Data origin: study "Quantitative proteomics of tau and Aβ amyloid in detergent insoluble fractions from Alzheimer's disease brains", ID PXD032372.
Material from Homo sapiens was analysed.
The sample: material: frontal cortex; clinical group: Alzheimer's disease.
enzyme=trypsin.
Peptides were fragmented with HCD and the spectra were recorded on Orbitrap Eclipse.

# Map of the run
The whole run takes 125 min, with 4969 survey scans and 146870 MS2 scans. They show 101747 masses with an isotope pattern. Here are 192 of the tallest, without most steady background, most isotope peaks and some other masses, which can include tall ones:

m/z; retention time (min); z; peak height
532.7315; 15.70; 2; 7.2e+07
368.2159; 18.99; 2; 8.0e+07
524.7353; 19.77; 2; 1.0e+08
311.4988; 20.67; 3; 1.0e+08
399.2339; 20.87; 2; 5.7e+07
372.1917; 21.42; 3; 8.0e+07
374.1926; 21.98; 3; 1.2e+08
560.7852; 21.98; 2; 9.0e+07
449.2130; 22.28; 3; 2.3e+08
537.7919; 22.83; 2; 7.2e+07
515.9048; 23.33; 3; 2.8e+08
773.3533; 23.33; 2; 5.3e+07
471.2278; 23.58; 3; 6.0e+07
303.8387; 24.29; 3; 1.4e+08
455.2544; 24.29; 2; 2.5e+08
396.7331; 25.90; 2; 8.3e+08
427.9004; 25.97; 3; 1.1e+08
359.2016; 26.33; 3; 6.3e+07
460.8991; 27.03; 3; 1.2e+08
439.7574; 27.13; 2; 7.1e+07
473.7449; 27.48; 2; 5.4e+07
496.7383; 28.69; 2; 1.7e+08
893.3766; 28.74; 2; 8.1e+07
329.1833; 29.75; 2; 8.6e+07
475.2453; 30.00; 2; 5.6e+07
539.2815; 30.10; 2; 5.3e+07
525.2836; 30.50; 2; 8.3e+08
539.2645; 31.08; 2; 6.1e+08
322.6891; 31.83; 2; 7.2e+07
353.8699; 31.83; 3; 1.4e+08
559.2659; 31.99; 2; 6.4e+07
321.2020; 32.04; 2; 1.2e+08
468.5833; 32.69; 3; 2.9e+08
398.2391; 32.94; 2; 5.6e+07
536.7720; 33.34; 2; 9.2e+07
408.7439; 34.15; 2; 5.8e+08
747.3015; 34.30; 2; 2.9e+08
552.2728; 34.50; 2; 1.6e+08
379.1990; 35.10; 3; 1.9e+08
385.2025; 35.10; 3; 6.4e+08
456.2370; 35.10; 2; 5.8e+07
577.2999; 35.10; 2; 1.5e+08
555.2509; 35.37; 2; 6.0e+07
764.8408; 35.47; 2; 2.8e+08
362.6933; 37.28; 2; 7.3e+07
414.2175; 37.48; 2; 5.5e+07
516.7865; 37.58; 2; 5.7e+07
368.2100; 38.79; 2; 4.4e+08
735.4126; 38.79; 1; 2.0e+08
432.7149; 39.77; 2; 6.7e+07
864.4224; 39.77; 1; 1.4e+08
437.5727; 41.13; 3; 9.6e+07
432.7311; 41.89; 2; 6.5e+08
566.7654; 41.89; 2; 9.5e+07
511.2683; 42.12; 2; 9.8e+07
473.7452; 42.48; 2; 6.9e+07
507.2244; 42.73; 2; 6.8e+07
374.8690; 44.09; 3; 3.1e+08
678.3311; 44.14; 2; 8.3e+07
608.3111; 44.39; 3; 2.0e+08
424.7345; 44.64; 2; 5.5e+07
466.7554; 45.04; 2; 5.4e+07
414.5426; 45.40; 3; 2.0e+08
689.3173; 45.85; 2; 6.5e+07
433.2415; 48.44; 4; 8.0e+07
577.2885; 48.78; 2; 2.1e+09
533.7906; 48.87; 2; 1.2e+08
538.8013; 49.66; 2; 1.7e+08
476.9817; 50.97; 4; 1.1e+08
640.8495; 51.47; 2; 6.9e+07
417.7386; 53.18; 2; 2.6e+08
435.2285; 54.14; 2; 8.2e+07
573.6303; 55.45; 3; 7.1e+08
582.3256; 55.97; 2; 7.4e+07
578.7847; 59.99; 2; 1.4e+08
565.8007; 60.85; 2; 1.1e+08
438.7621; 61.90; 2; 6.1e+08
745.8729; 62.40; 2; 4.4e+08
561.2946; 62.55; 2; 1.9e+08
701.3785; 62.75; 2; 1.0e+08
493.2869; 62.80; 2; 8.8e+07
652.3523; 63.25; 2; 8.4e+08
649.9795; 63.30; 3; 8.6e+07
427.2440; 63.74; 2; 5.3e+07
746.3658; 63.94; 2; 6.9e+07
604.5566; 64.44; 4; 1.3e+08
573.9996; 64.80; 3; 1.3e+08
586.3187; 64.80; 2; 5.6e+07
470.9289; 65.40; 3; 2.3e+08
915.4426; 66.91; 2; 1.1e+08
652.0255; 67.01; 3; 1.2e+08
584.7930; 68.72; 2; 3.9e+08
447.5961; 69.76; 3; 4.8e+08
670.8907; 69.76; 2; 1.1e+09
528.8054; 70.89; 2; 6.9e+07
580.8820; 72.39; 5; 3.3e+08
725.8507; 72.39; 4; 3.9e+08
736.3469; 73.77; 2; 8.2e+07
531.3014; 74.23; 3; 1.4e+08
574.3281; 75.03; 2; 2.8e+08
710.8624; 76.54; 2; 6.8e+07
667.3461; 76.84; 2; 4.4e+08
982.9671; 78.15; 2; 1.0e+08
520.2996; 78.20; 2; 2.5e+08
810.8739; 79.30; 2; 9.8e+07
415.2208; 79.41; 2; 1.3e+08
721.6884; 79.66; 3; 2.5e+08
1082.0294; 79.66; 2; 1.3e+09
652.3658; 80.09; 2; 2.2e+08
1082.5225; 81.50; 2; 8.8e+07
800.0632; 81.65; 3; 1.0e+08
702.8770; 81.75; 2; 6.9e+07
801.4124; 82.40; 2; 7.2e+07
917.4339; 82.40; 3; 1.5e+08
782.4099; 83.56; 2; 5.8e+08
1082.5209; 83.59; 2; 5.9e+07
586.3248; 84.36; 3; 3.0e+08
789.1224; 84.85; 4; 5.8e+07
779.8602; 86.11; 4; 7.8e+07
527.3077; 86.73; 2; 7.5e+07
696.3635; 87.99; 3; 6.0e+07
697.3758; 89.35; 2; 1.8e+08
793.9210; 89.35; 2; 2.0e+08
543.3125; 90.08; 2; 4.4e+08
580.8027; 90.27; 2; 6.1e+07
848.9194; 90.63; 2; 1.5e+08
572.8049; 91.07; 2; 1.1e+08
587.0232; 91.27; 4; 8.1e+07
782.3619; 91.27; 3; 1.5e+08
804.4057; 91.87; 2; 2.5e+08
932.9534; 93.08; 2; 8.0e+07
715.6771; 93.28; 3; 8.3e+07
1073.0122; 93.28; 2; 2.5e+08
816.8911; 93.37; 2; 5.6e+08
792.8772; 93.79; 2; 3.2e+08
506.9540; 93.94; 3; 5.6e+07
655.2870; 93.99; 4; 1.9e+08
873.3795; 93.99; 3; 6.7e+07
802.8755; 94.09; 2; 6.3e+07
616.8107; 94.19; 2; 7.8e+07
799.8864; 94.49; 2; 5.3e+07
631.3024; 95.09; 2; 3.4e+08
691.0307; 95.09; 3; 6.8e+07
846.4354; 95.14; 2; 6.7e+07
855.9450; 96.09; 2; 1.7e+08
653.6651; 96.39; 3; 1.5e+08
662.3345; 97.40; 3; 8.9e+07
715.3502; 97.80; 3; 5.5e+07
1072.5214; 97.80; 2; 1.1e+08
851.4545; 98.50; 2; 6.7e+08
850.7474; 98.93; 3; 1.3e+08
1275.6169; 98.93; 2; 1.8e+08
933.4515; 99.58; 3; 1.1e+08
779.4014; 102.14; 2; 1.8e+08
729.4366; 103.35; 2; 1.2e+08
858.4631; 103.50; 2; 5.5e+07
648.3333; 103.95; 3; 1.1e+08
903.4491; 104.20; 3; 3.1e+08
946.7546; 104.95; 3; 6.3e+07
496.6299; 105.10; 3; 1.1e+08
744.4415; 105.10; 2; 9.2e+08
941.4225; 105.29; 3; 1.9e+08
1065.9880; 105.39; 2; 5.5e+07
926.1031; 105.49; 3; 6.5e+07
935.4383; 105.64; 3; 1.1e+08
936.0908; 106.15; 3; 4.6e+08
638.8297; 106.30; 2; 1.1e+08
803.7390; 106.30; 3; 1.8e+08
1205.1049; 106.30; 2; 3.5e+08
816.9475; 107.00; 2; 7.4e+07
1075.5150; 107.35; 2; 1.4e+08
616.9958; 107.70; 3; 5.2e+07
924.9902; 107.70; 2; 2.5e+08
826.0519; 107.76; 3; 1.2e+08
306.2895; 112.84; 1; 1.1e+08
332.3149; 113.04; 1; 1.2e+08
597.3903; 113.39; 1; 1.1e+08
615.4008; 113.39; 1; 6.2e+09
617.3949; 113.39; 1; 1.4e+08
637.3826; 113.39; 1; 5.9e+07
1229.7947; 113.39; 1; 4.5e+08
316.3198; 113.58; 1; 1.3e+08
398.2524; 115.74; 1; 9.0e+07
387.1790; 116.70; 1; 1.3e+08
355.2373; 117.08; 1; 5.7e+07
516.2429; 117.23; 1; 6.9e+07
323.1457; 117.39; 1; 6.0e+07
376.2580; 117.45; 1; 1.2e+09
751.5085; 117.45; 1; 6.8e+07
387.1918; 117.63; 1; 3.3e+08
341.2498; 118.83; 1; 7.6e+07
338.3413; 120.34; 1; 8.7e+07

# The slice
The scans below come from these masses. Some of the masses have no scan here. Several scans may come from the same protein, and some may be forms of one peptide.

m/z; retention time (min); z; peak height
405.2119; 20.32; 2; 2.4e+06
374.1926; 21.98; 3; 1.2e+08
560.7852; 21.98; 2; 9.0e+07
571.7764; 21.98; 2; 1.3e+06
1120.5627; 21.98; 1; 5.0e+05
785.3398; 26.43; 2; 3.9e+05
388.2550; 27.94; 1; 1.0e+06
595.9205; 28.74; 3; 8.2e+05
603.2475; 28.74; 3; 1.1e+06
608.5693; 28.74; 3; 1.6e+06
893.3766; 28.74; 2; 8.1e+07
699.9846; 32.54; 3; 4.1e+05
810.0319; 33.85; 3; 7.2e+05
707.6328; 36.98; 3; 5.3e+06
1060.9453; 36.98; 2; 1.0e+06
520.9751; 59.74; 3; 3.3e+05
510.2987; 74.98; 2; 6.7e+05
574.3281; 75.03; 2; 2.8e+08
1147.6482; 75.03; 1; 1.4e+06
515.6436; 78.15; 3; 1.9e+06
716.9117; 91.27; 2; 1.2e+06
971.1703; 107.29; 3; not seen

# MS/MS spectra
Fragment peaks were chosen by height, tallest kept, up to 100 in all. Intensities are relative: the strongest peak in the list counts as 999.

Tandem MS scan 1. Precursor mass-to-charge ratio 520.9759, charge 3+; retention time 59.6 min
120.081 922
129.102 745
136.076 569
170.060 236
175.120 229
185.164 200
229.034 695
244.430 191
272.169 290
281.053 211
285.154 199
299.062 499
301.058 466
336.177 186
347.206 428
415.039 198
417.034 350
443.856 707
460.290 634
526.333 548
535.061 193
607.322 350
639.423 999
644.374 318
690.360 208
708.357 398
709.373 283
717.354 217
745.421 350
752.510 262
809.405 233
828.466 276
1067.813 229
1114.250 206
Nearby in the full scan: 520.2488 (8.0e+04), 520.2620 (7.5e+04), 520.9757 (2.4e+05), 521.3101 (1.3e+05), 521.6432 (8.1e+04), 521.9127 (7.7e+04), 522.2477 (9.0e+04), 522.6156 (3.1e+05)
Interpretation: KLK[Formyl]GAILTTM[Oxidation]LATR
Match confidence: 80%
Runners-up: K[Formyl]LKGAILTTM[Oxidation]LATR (5%)
From: Calcium/calmodulin-dependent protein kinase type II subunit alpha (CAMK2A, Q9UQM7) (or a close relative)
Marked peaks for the first candidate:
175.120 → y1
347.206 → y3
460.290 → y4
607.322 → y5
708.357 → y6
809.405 → y7
526.333 → b5
639.423 → b6
752.510 → b7
644.374 → y6-CH4SO
690.360 → y6-H2O
745.421 → y7-CH4SO

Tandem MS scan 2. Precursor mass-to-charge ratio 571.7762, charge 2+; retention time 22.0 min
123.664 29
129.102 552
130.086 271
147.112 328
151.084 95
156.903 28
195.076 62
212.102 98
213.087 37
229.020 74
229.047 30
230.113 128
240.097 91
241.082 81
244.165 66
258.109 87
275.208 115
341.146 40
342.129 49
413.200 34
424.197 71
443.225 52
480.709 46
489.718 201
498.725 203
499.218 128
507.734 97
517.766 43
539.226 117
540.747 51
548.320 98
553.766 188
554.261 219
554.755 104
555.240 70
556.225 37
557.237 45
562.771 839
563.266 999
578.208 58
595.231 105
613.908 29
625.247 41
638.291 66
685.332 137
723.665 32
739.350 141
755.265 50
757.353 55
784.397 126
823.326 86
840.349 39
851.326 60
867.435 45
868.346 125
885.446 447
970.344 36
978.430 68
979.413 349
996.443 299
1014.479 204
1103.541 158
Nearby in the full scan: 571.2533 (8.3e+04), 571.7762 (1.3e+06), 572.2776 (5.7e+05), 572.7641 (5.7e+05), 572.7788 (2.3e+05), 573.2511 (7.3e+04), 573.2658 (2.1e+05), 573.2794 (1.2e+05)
Interpretation: QETVDC[Carbamidomethyl]LKK, carrying a sodium ion in place of a proton (+21.982 Da) at an undetermined site
Match confidence: 90%
Runners-up: none in contention
From: Calcium/calmodulin-dependent protein kinase type II subunit alpha (CAMK2A, Q9UQM7) (or a close relative)
Marked peaks:
147.112 → y1
275.208 → y2
548.320 → y4
685.332 → y5
784.397 → y6
885.446 → y7
443.225 → y7++
1014.479 → y8
258.109 → b2
595.231 → b5
755.265 → b6
868.346 → b7
996.443 → b8
498.725 → b8++
129.102 → y1-H2O
130.086 → y1-NH3
867.435 → y7-H2O
240.097 → b2-H2O
241.082 → b2-NH3
341.146 → b3-H2O
342.129 → b3-NH3
578.208 → b5-NH3
851.326 → b7-NH3
978.430 → b8-H2O
979.413 → b8-NH3
489.718 → b8-H2O++
230.113 → a2
840.349 → a7
562.771 → p-H2O++
563.266 → p-NH3++
539.226 → internal-D[Cation:Na]C[Carbamidomethyl]LK

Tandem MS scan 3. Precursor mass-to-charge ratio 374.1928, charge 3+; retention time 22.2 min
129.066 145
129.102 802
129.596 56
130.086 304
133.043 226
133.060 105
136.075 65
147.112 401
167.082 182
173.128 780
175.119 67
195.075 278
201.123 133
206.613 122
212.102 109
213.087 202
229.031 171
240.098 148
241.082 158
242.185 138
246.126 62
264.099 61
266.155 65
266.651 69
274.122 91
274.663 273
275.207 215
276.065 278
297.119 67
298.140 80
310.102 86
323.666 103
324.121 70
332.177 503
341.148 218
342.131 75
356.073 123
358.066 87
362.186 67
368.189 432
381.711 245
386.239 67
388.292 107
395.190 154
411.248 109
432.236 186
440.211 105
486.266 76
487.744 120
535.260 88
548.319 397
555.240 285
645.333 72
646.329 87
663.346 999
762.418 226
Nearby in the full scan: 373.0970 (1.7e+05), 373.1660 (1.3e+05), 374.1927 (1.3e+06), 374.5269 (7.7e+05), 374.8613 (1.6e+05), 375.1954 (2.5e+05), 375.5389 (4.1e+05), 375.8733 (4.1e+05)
Against scan 2, the neutral mass is about 21.98 Da lighter. Shared peaks include scan 2's y1, y2 and y4. Moved by the same mass, divided by the ion's charge: that scan's y5 to 663.346, y6 to 762.418, y7++ to 432.236.
Interpretation: QETVDC[Carbamidomethyl]LKK
Match confidence: 99%
Runners-up: none in contention
From: Calcium/calmodulin-dependent protein kinase type II subunit alpha (CAMK2A, Q9UQM7) (or a close relative)
Marked peaks:
147.112 → y1
275.207 → y2
388.292 → y3
548.319 → y4
274.663 → y4++
663.346 → y5
332.177 → y5++
762.418 → y6
381.711 → y6++
432.236 → y7++
129.102 → y1-H2O
130.086 → y1-NH3
129.596 → y2-NH3++
266.155 → y4-NH3++
645.333 → y5-H2O
646.329 → y5-NH3
323.666 → y5-NH3++
240.098 → b2-H2O
241.082 → b2-NH3
341.148 → b3-H2O
342.131 → b3-NH3
440.211 → b4-H2O
555.240 → b5-H2O
368.189 → p-H2O+++
173.128 → internal-TV-CO
201.123 → internal-TV
242.185 → internal-LK
246.126 → internal-C[Carbamidomethyl]L-CO
274.122 → internal-C[Carbamidomethyl]L
276.065 → internal-DC[Carbamidomethyl]
133.043 → Imm-C(cam)

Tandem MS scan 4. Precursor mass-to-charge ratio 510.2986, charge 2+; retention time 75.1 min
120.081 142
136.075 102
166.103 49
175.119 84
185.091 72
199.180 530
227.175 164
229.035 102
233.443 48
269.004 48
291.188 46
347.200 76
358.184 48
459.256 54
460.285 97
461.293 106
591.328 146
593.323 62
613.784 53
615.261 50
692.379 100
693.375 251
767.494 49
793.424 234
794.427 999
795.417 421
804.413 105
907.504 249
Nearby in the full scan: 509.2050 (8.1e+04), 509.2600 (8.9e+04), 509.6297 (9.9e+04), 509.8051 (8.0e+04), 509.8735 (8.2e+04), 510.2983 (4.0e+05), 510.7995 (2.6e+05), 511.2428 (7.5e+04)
Interpretation: ILTTMLATR
Match confidence: 99%
Runners-up: none in contention
From: Calcium/calmodulin-dependent protein kinase type II subunit alpha (CAMK2A, Q9UQM7) (or a close relative)
Marked peaks:
175.119 → y1
347.200 → y3
460.285 → y4
591.328 → y5
692.379 → y6
793.424 → y7
227.175 → b2
199.180 → a2

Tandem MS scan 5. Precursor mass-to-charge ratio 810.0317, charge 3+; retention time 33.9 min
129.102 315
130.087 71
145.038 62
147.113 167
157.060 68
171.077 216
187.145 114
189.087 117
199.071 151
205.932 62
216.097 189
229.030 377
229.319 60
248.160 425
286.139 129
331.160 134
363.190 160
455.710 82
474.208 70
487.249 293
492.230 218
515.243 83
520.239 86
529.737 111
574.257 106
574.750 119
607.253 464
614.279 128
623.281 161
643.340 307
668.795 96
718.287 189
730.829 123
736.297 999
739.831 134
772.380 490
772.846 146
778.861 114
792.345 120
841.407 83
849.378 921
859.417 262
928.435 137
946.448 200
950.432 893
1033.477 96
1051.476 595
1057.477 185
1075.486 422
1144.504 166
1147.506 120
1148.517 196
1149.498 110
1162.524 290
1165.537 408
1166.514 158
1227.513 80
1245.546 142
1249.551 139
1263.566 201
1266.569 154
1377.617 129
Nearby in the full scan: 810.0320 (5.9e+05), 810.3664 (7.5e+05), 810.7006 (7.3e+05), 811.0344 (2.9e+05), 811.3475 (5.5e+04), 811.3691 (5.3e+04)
Interpretation: KSDGVK[Formyl]ESSESTNTTIEDEDTK
Match confidence: 90%
Runners-up: none in contention
From: Calcium/calmodulin-dependent protein kinase type II subunit alpha (CAMK2A, Q9UQM7)
Marked peaks:
147.113 → y1
248.160 → y2
363.190 → y3
492.230 → y4
607.253 → y5
736.297 → y6
849.378 → y7
950.432 → y8
1051.476 → y9
1165.537 → y10
1266.569 → y11
331.160 → b3
487.249 → b5
643.340 → b6
772.380 → b7
859.417 → b8
946.448 → b9
1075.486 → b10
1162.524 → b11
1263.566 → b12
1377.617 → b13
739.831 → b14++
129.102 → y1-H2O
130.087 → y1-NH3
718.287 → y6-H2O
1033.477 → y9-H2O
1147.506 → y10-H2O
574.257 → y10-H2O++
574.750 → y10-NH3++
1249.551 → y11-NH3
668.795 → y12-NH3++
841.407 → b8-H2O
928.435 → b9-H2O
1057.477 → b10-H2O
529.737 → b10-NH3++
1144.504 → b11-H2O
1245.546 → b12-H2O
623.281 → b12-H2O++
730.829 → b14-H2O++
171.077 → internal-ST-H2O
189.087 → internal-ST
216.097 → internal-TN
286.139 → internal-K[Formyl]E

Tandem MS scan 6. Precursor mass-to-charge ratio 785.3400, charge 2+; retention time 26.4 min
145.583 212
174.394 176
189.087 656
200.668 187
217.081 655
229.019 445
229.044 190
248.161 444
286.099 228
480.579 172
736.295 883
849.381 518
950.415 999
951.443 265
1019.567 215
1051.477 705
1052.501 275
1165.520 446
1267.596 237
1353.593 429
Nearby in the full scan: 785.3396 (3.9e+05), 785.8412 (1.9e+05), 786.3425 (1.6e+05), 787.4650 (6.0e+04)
Relative to scan 5, the neutral mass is about 858.41 Da lighter. Recurring here: that scan's y2, y6, y7, y8, y9 and y10. Shifted by that mass: scan 5's b10 to 217.081 (b2 here).
Interpretation: SESTNTTIEDEDTK
Match confidence: 99%
Runners-up: none in contention
From: Calcium/calmodulin-dependent protein kinase type II subunit alpha (CAMK2A, Q9UQM7)
Marked peaks:
248.161 → y2
736.295 → y6
849.381 → y7
950.415 → y8
1051.477 → y9
1165.520 → y10
1353.593 → y12
217.081 → b2
286.099 → b3-H2O
189.087 → a2

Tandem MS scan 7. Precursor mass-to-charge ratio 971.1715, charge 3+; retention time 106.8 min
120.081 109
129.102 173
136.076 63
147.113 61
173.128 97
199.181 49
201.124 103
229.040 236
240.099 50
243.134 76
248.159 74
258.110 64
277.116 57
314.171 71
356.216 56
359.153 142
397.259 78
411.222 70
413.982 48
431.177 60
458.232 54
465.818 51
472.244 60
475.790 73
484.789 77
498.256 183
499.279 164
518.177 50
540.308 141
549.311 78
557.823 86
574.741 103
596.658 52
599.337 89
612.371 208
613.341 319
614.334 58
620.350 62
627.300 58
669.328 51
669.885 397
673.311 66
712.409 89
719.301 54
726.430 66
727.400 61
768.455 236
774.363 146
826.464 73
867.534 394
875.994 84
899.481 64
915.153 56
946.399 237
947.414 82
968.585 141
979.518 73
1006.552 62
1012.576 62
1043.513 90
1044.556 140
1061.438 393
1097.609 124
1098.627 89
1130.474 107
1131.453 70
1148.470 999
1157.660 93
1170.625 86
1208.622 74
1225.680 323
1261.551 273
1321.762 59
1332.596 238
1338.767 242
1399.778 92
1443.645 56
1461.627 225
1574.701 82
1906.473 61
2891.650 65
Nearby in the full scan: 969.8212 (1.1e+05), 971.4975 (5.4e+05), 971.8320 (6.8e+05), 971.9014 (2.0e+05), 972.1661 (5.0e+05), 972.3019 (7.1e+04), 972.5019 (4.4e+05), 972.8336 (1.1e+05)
Interpretation: KQEIIK[Formyl]VTEQLIEAISNGDFESYTK
Match confidence: 90%
Runners-up: none in contention
From: Calcium/calmodulin-dependent protein kinase type II subunit alpha (CAMK2A, Q9UQM7)
Marked peaks:
147.113 → y1
248.159 → y2
411.222 → y3
498.256 → y4
627.300 → y5
774.363 → y6
946.399 → y8
499.279 → b4
612.371 → b5
768.455 → b6
867.534 → b7
968.585 → b8
484.789 → b8++
1097.609 → b9
549.311 → b9++
1225.680 → b10
613.341 → b10++
1338.767 → b11
669.885 → b11++
726.430 → b12++
826.464 → b14++
129.102 → y1-H2O
1130.474 → y10-NH3
1443.645 → y13-NH3
120.081 → b2-H2O++
475.790 → b8-H2O++
540.308 → b9-H2O++
173.128 → internal-VT-CO
201.124 → internal-VT
240.099 → internal-QE-H2O
243.134 → internal-EI
258.110 → internal-QE
277.116 → internal-FE
314.171 → internal-IEA
356.216 → internal-EII
359.153 → internal-TEQ
136.076 → Imm-Y

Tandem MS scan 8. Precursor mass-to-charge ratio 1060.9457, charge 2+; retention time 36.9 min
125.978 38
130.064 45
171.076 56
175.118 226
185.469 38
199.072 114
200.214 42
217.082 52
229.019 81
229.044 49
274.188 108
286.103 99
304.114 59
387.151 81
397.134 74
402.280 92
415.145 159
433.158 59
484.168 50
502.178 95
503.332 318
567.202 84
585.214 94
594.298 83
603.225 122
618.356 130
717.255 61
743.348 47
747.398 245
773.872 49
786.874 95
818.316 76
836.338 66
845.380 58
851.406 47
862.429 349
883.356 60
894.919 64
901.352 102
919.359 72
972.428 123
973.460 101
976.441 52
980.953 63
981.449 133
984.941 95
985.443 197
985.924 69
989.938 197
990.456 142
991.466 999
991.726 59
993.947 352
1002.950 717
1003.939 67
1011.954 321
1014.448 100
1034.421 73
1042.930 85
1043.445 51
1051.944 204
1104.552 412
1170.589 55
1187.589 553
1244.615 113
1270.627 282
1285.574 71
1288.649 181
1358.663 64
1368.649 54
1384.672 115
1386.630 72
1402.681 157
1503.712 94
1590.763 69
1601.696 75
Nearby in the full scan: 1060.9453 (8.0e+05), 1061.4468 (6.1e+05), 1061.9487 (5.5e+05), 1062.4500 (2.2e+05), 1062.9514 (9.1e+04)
Interpretation: ESSESTNTT[Phospho]IEDEDTKVR
Match confidence: 99%
Runners-up: none in contention
From: Calcium/calmodulin-dependent protein kinase type II subunit alpha (CAMK2A, Q9UQM7)
Marked peaks:
175.118 → y1
274.188 → y2
402.280 → y3
503.332 → y4
618.356 → y5
747.398 → y6
862.429 → y7
991.466 → y8
1104.552 → y9
1285.574 → y10
1386.630 → y11
1601.696 → y13
217.082 → b2
304.114 → b3
433.158 → b4
836.338 → b8
973.460 → y8-H2O
1187.589 → y10-H3PO4
594.298 → y10-H3PO4++
1288.649 → y11-H3PO4
1402.681 → y12-H3PO4
1503.712 → y13-H3PO4
1590.763 → y14-H3PO4
199.072 → b2-H2O
286.103 → b3-H2O
415.145 → b4-H2O
502.178 → b5-H2O
603.225 → b6-H2O
717.255 → b7-H2O
818.316 → b8-H2O
919.359 → b9-H3PO4
1011.954 → p-H3PO4++
1051.944 → p-H2O++

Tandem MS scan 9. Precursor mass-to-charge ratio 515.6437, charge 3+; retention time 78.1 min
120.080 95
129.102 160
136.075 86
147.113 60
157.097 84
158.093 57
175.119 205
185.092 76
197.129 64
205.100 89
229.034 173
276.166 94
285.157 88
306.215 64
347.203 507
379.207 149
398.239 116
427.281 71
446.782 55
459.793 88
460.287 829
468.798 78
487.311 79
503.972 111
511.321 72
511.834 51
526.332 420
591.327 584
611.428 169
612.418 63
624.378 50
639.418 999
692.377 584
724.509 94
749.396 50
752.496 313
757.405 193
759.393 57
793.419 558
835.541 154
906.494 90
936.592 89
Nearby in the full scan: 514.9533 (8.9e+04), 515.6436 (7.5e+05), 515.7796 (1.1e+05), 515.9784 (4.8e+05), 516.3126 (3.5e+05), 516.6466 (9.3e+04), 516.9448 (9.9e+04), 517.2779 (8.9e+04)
Relative to scan 4, the neutral mass is about 525.33 Da heavier. Shared peaks include that scan's y1, y3, y4, y5, y6 and y7. Shifted by that mass: scan 4's b2 to 752.496 (b7 here).
Interpretation: KLK[Formyl]GAILTTMLATR
Match confidence: 80%
Runners-up: K[Formyl]LKGAILTTMLATR (5%)
From: Calcium/calmodulin-dependent protein kinase type II subunit alpha (CAMK2A, Q9UQM7) (or a close relative)
Marked peaks for the first candidate:
175.119 → y1
276.166 → y2
347.203 → y3
460.287 → y4
591.327 → y5
692.377 → y6
793.419 → y7
526.332 → b5
639.418 → b6
752.496 → b7
427.281 → b8++
158.093 → y1-NH3
835.541 → b8-H2O
936.592 → b9-H2O
468.798 → b9-H2O++
724.509 → a7
285.157 → internal-K[Formyl]GA
398.239 → internal-LK[Formyl]GA

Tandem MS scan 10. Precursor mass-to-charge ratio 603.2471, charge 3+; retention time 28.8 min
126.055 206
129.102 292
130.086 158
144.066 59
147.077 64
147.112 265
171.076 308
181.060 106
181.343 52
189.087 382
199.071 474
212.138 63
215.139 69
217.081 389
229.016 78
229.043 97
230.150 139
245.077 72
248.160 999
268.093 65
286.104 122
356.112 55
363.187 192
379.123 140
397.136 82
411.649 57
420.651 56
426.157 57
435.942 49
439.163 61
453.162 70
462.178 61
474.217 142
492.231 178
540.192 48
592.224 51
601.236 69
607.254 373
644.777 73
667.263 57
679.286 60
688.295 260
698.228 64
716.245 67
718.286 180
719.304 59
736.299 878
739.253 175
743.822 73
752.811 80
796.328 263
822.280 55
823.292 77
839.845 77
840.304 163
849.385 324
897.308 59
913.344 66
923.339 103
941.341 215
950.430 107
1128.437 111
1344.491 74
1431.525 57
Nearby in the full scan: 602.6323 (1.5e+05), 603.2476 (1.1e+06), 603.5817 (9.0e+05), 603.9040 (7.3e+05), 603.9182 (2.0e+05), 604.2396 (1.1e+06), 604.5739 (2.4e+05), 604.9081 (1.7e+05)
Interpretation: none found

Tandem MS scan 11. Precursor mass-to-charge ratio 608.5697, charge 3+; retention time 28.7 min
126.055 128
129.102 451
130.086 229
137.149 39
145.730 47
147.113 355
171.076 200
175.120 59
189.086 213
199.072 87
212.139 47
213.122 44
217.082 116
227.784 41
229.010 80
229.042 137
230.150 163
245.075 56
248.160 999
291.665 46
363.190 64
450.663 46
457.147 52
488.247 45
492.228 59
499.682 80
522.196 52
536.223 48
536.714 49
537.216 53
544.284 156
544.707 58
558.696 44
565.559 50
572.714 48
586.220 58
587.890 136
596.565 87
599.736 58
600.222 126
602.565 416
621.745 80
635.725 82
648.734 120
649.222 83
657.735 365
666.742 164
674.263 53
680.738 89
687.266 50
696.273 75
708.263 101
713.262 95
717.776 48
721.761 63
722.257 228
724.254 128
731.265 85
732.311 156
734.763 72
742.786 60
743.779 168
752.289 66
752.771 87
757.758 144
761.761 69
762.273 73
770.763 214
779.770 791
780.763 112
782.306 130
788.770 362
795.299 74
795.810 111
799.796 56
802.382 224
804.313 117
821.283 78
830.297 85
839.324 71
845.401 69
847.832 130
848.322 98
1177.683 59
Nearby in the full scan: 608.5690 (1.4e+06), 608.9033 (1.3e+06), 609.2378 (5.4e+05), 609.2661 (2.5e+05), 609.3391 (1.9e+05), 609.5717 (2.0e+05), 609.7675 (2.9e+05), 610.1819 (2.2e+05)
Interpretation: ESSESTNTTIEDEDTK and a calcium ion in place of two protons (+37.947 Da), position not fixed by the fragments
Match confidence: 40%
Runners-up: none in contention
From: Calcium/calmodulin-dependent protein kinase type II subunit alpha (CAMK2A, Q9UQM7), if the peptide is right
Marked peaks:
147.113 → y1
248.160 → y2
363.190 → y3
492.228 → y4
696.273 → y12++
804.313 → y14++
847.832 → y15++
565.559 → y15+++
217.082 → b2
129.102 → y1-H2O
130.086 → y1-NH3
230.150 → y2-H2O
687.266 → y12-H2O++
752.289 → y13-NH3++
795.299 → y14-H2O++
795.810 → y14-NH3++
839.324 → y15-NH3++
199.072 → b2-H2O
189.086 → a2
602.565 → p-H2O+++

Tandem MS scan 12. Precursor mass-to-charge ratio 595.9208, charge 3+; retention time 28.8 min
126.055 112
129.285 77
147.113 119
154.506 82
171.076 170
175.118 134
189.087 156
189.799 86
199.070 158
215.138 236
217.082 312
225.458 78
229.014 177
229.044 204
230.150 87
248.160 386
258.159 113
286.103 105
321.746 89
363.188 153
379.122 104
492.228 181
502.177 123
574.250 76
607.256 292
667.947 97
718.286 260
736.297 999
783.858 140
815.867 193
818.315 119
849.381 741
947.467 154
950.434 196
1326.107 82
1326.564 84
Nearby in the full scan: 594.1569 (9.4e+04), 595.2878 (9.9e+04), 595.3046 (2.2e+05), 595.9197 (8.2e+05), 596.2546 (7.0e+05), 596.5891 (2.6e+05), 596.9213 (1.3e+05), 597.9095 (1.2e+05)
Relative to scan 6, this peptide measures about 216.08 Da heavier. The peaks in common include scan 6's y2, y6, y7 and y8.
Interpretation: ESSESTNTTIEDEDTK
Match confidence: 99%
Runners-up: none in contention
From: Calcium/calmodulin-dependent protein kinase type II subunit alpha (CAMK2A, Q9UQM7)
Marked peaks:
147.113 → y1
248.160 → y2
363.188 → y3
492.228 → y4
607.256 → y5
736.297 → y6
849.381 → y7
950.434 → y8
217.082 → b2
230.150 → y2-H2O
718.286 → y6-H2O
574.250 → y10-H2O++
199.070 → b2-H2O
286.103 → b3-H2O
502.177 → b5-H2O
818.315 → b8-H2O
189.087 → a2
215.138 → internal-TI

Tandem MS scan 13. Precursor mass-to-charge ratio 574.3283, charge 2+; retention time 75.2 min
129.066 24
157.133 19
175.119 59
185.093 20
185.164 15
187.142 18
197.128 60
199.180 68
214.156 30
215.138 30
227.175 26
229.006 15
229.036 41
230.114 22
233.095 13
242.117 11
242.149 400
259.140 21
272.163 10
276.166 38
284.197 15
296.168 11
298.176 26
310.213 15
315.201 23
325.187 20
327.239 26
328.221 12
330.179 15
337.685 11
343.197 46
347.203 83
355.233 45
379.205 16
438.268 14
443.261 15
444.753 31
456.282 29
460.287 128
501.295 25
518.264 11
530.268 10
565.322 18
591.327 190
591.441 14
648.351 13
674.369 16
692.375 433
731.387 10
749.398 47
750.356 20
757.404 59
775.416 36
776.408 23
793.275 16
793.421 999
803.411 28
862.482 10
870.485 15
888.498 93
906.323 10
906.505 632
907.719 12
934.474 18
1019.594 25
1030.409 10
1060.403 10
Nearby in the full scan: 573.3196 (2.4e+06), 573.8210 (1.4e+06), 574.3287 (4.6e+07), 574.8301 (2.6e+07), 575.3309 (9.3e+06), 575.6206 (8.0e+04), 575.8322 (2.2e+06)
Compared with scan 4, the neutral mass is about 128.06 Da heavier. Shared peaks include scan 4's y1, y3, y4, y5, y6 and y7. Moved by the same mass: that scan's b2 to 355.233 (b4 here).
Interpretation: GAILTTMLATR
Match confidence: 99%
Runners-up: none in contention
From: Calcium/calmodulin-dependent protein kinase type II subunit alpha (CAMK2A, Q9UQM7) (or a close relative)
Marked peaks:
175.119 → y1
276.166 → y2
347.203 → y3
460.287 → y4
591.327 → y5
296.168 → y5++
692.375 → y6
793.421 → y7
906.505 → y8
1019.594 → y9
129.066 → b2
242.149 → b3
355.233 → b4
456.282 → b5
259.140 → y2-NH3
330.179 → y3-NH3
443.261 → y4-NH3
674.369 → y6-H2O
337.685 → y6-H2O++
775.416 → y7-H2O
888.498 → y8-H2O
444.753 → y8-H2O++
501.295 → y9-H2O++
438.268 → b5-H2O
214.156 → a3
327.239 → a4
565.322 → p-H2O++
187.142 → internal-LT-CO
197.128 → internal-LT-H2O
199.180 → internal-IL-CO
215.138 → internal-LT
227.175 → internal-IL
233.095 → internal-TM
310.213 → internal-ILT-H2O
328.221 → internal-ILT

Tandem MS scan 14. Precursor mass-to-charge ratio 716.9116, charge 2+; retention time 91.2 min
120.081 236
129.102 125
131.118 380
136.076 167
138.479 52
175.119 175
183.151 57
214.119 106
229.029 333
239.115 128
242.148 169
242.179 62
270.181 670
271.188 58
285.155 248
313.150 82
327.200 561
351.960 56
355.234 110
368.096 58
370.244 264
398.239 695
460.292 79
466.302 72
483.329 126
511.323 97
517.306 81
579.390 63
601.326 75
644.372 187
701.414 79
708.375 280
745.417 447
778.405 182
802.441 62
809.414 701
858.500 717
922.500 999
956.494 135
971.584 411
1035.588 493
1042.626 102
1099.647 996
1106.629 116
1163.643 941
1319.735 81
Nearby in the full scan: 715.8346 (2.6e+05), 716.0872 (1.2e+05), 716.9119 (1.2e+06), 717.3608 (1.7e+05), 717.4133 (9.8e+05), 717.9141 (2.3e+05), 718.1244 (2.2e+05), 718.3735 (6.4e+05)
Interpretation: LK[Formyl]GAILTTM[Oxidation]LATR
Match confidence: 90%
Runners-up: none in contention
From: Calcium/calmodulin-dependent protein kinase type II subunit alpha (CAMK2A, Q9UQM7) (or a close relative)
Marked peaks:
175.119 → y1
460.292 → y4
708.375 → y6
809.414 → y7
922.500 → y8
1035.588 → y9
1106.629 → y10
1163.643 → y11
1319.735 → y12
270.181 → b2
327.200 → b3
398.239 → b4
511.323 → b5
644.372 → y6-CH4SO
745.417 → y7-CH4SO
858.500 → y8-CH4SO
971.584 → y9-CH4SO
1042.626 → y10-CH4SO
1099.647 → y11-CH4SO
956.494 → b9-NH3
370.244 → a4
483.329 → a5
214.119 → internal-K[Formyl]G
242.148 → internal-GAI
285.155 → internal-K[Formyl]GA
355.234 → internal-GAIL

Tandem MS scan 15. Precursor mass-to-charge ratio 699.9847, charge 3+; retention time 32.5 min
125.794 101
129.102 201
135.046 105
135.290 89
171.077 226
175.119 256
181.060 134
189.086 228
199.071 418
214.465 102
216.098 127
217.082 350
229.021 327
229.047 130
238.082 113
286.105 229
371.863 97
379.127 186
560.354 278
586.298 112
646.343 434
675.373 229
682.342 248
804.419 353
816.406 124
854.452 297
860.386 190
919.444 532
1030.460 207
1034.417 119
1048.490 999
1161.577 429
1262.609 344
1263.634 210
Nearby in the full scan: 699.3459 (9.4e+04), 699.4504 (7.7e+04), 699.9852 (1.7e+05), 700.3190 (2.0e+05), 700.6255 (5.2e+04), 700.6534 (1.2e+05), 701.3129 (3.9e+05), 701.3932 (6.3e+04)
Compared with scan 8, this peptide measures about 22.94 Da lighter. Recurring here: scan 8's b2 and y1. Shifted by that mass: scan 8's y10 to 1262.609.
Interpretation: ESSESTNTTIEDEDTK[Carbamidomethyl]VR
Match confidence: 70%
Runners-up: none in contention
From: Calcium/calmodulin-dependent protein kinase type II subunit alpha (CAMK2A, Q9UQM7), if the peptide is right
Marked peaks:
175.119 → y1
560.354 → y4
675.373 → y5
804.419 → y6
919.444 → y7
1048.490 → y8
1161.577 → y9
1262.609 → y10
682.342 → y11++
217.082 → b2
1030.460 → y8-H2O
199.071 → b2-H2O
286.105 → b3-H2O
189.086 → a2
216.098 → internal-TN

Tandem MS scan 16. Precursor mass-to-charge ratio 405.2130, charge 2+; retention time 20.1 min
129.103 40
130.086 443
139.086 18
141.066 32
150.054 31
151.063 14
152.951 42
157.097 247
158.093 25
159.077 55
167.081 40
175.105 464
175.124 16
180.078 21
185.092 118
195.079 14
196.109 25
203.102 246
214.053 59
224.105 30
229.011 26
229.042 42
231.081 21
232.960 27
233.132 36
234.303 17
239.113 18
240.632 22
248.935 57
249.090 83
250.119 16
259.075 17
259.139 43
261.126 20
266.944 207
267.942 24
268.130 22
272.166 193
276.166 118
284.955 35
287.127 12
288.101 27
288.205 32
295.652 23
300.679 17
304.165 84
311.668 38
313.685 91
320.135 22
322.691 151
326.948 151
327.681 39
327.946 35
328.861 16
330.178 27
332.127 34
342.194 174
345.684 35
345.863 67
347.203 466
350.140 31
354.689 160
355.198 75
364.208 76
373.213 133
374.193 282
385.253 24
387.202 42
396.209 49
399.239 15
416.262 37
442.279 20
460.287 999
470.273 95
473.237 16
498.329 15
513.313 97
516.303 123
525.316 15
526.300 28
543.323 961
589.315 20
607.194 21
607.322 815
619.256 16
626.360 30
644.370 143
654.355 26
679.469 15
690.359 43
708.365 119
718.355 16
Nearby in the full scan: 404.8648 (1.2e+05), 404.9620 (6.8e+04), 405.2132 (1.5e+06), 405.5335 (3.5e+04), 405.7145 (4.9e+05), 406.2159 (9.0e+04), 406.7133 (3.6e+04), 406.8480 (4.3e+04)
Relative to scan 13, this peptide measures about 338.23 Da lighter. The peaks in common include scan 13's y2, y3 and y4.
Interpretation: TTM[Oxidation]LATR
Match confidence: 99%
Runners-up: none in contention
From: Calcium/calmodulin-dependent protein kinase type II subunit alpha (CAMK2A, Q9UQM7) (or a close relative)
Marked peaks:
276.166 → y2
347.203 → y3
460.287 → y4
607.322 → y5
304.165 → y5++
708.365 → y6
354.689 → y6++
203.102 → b2
350.140 → b3
158.093 → y1-NH3
259.139 → y2-NH3
330.178 → y3-NH3
442.279 → y4-H2O
543.323 → y5-CH4SO
589.315 → y5-H2O
272.166 → y5-CH4SO++
295.652 → y5-NH3++
644.370 → y6-CH4SO
690.359 → y6-H2O
322.691 → y6-CH4SO++
345.684 → y6-H2O++
185.092 → b2-H2O
332.127 → b3-H2O
175.105 → a2
373.213 → p-CH4SO++
396.209 → p-H2O++
231.081 → internal-TM[Oxidation]-H2O
233.132 → internal-M[Oxidation]L-CO
249.090 → internal-TM[Oxidation]
261.126 → internal-M[Oxidation]L

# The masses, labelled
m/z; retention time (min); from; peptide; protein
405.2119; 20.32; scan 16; TTM[Oxidation]LATR; CAMK2A (or a close relative)
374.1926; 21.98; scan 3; QETVDC[Carbamidomethyl]LKK; CAMK2A (or a close relative)
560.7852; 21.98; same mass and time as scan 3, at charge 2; QETVDC[Carbamidomethyl]LKK; CAMK2A (or a close relative)
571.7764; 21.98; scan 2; QETVDC[Carbamidomethyl]LKK with a sodium ion in place of a proton (+21.982 Da) (unlocalised); CAMK2A (or a close relative)
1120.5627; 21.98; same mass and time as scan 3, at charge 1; QETVDC[Carbamidomethyl]LKK; CAMK2A (or a close relative)
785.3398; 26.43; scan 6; SESTNTTIEDEDTK; CAMK2A
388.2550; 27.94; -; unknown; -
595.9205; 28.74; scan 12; ESSESTNTTIEDEDTK; CAMK2A
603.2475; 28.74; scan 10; unknown; -
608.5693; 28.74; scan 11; ESSESTNTTIEDEDTK + a calcium ion in place of two protons (+37.947 Da) (site open) (only a guess); CAMK2A, if the peptide is right
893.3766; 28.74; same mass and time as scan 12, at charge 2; ESSESTNTTIEDEDTK; CAMK2A
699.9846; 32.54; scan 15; ESSESTNTTIEDEDTK[Carbamidomethyl]VR (uncertain); CAMK2A, if the peptide is right
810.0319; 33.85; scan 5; KSDGVK[Formyl]ESSESTNTTIEDEDTK; CAMK2A
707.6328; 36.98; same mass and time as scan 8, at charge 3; ESSESTNTT[Phospho]IEDEDTKVR; CAMK2A
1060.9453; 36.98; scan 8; ESSESTNTT[Phospho]IEDEDTKVR; CAMK2A
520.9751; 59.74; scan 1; KLK[Formyl]GAILTTM[Oxidation]LATR (site uncertain); CAMK2A (or a close relative)
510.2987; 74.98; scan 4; ILTTMLATR; CAMK2A (or a close relative)
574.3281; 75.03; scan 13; GAILTTMLATR; CAMK2A (or a close relative)
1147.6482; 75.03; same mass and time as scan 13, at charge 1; GAILTTMLATR; CAMK2A (or a close relative)
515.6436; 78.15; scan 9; KLK[Formyl]GAILTTMLATR (site uncertain); CAMK2A (or a close relative)
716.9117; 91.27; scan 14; LK[Formyl]GAILTTM[Oxidation]LATR; CAMK2A (or a close relative)
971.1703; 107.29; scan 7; KQEIIK[Formyl]VTEQLIEAISNGDFESYTK; CAMK2A

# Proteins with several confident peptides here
- Scans 1, 2, 3, 4, 5, 6, 7, 8, 9, 12, 13, 14 and 16: 11 peptides of Calcium/calmodulin-dependent protein kinase type II subunit alpha (CAMK2A, Q9UQM7). These scans cover residues 284-292, 298-311 and 323-371 of its 478 residues. 6 of the peptides could also come from a close relative. Scans 11 and 15 may belong here too.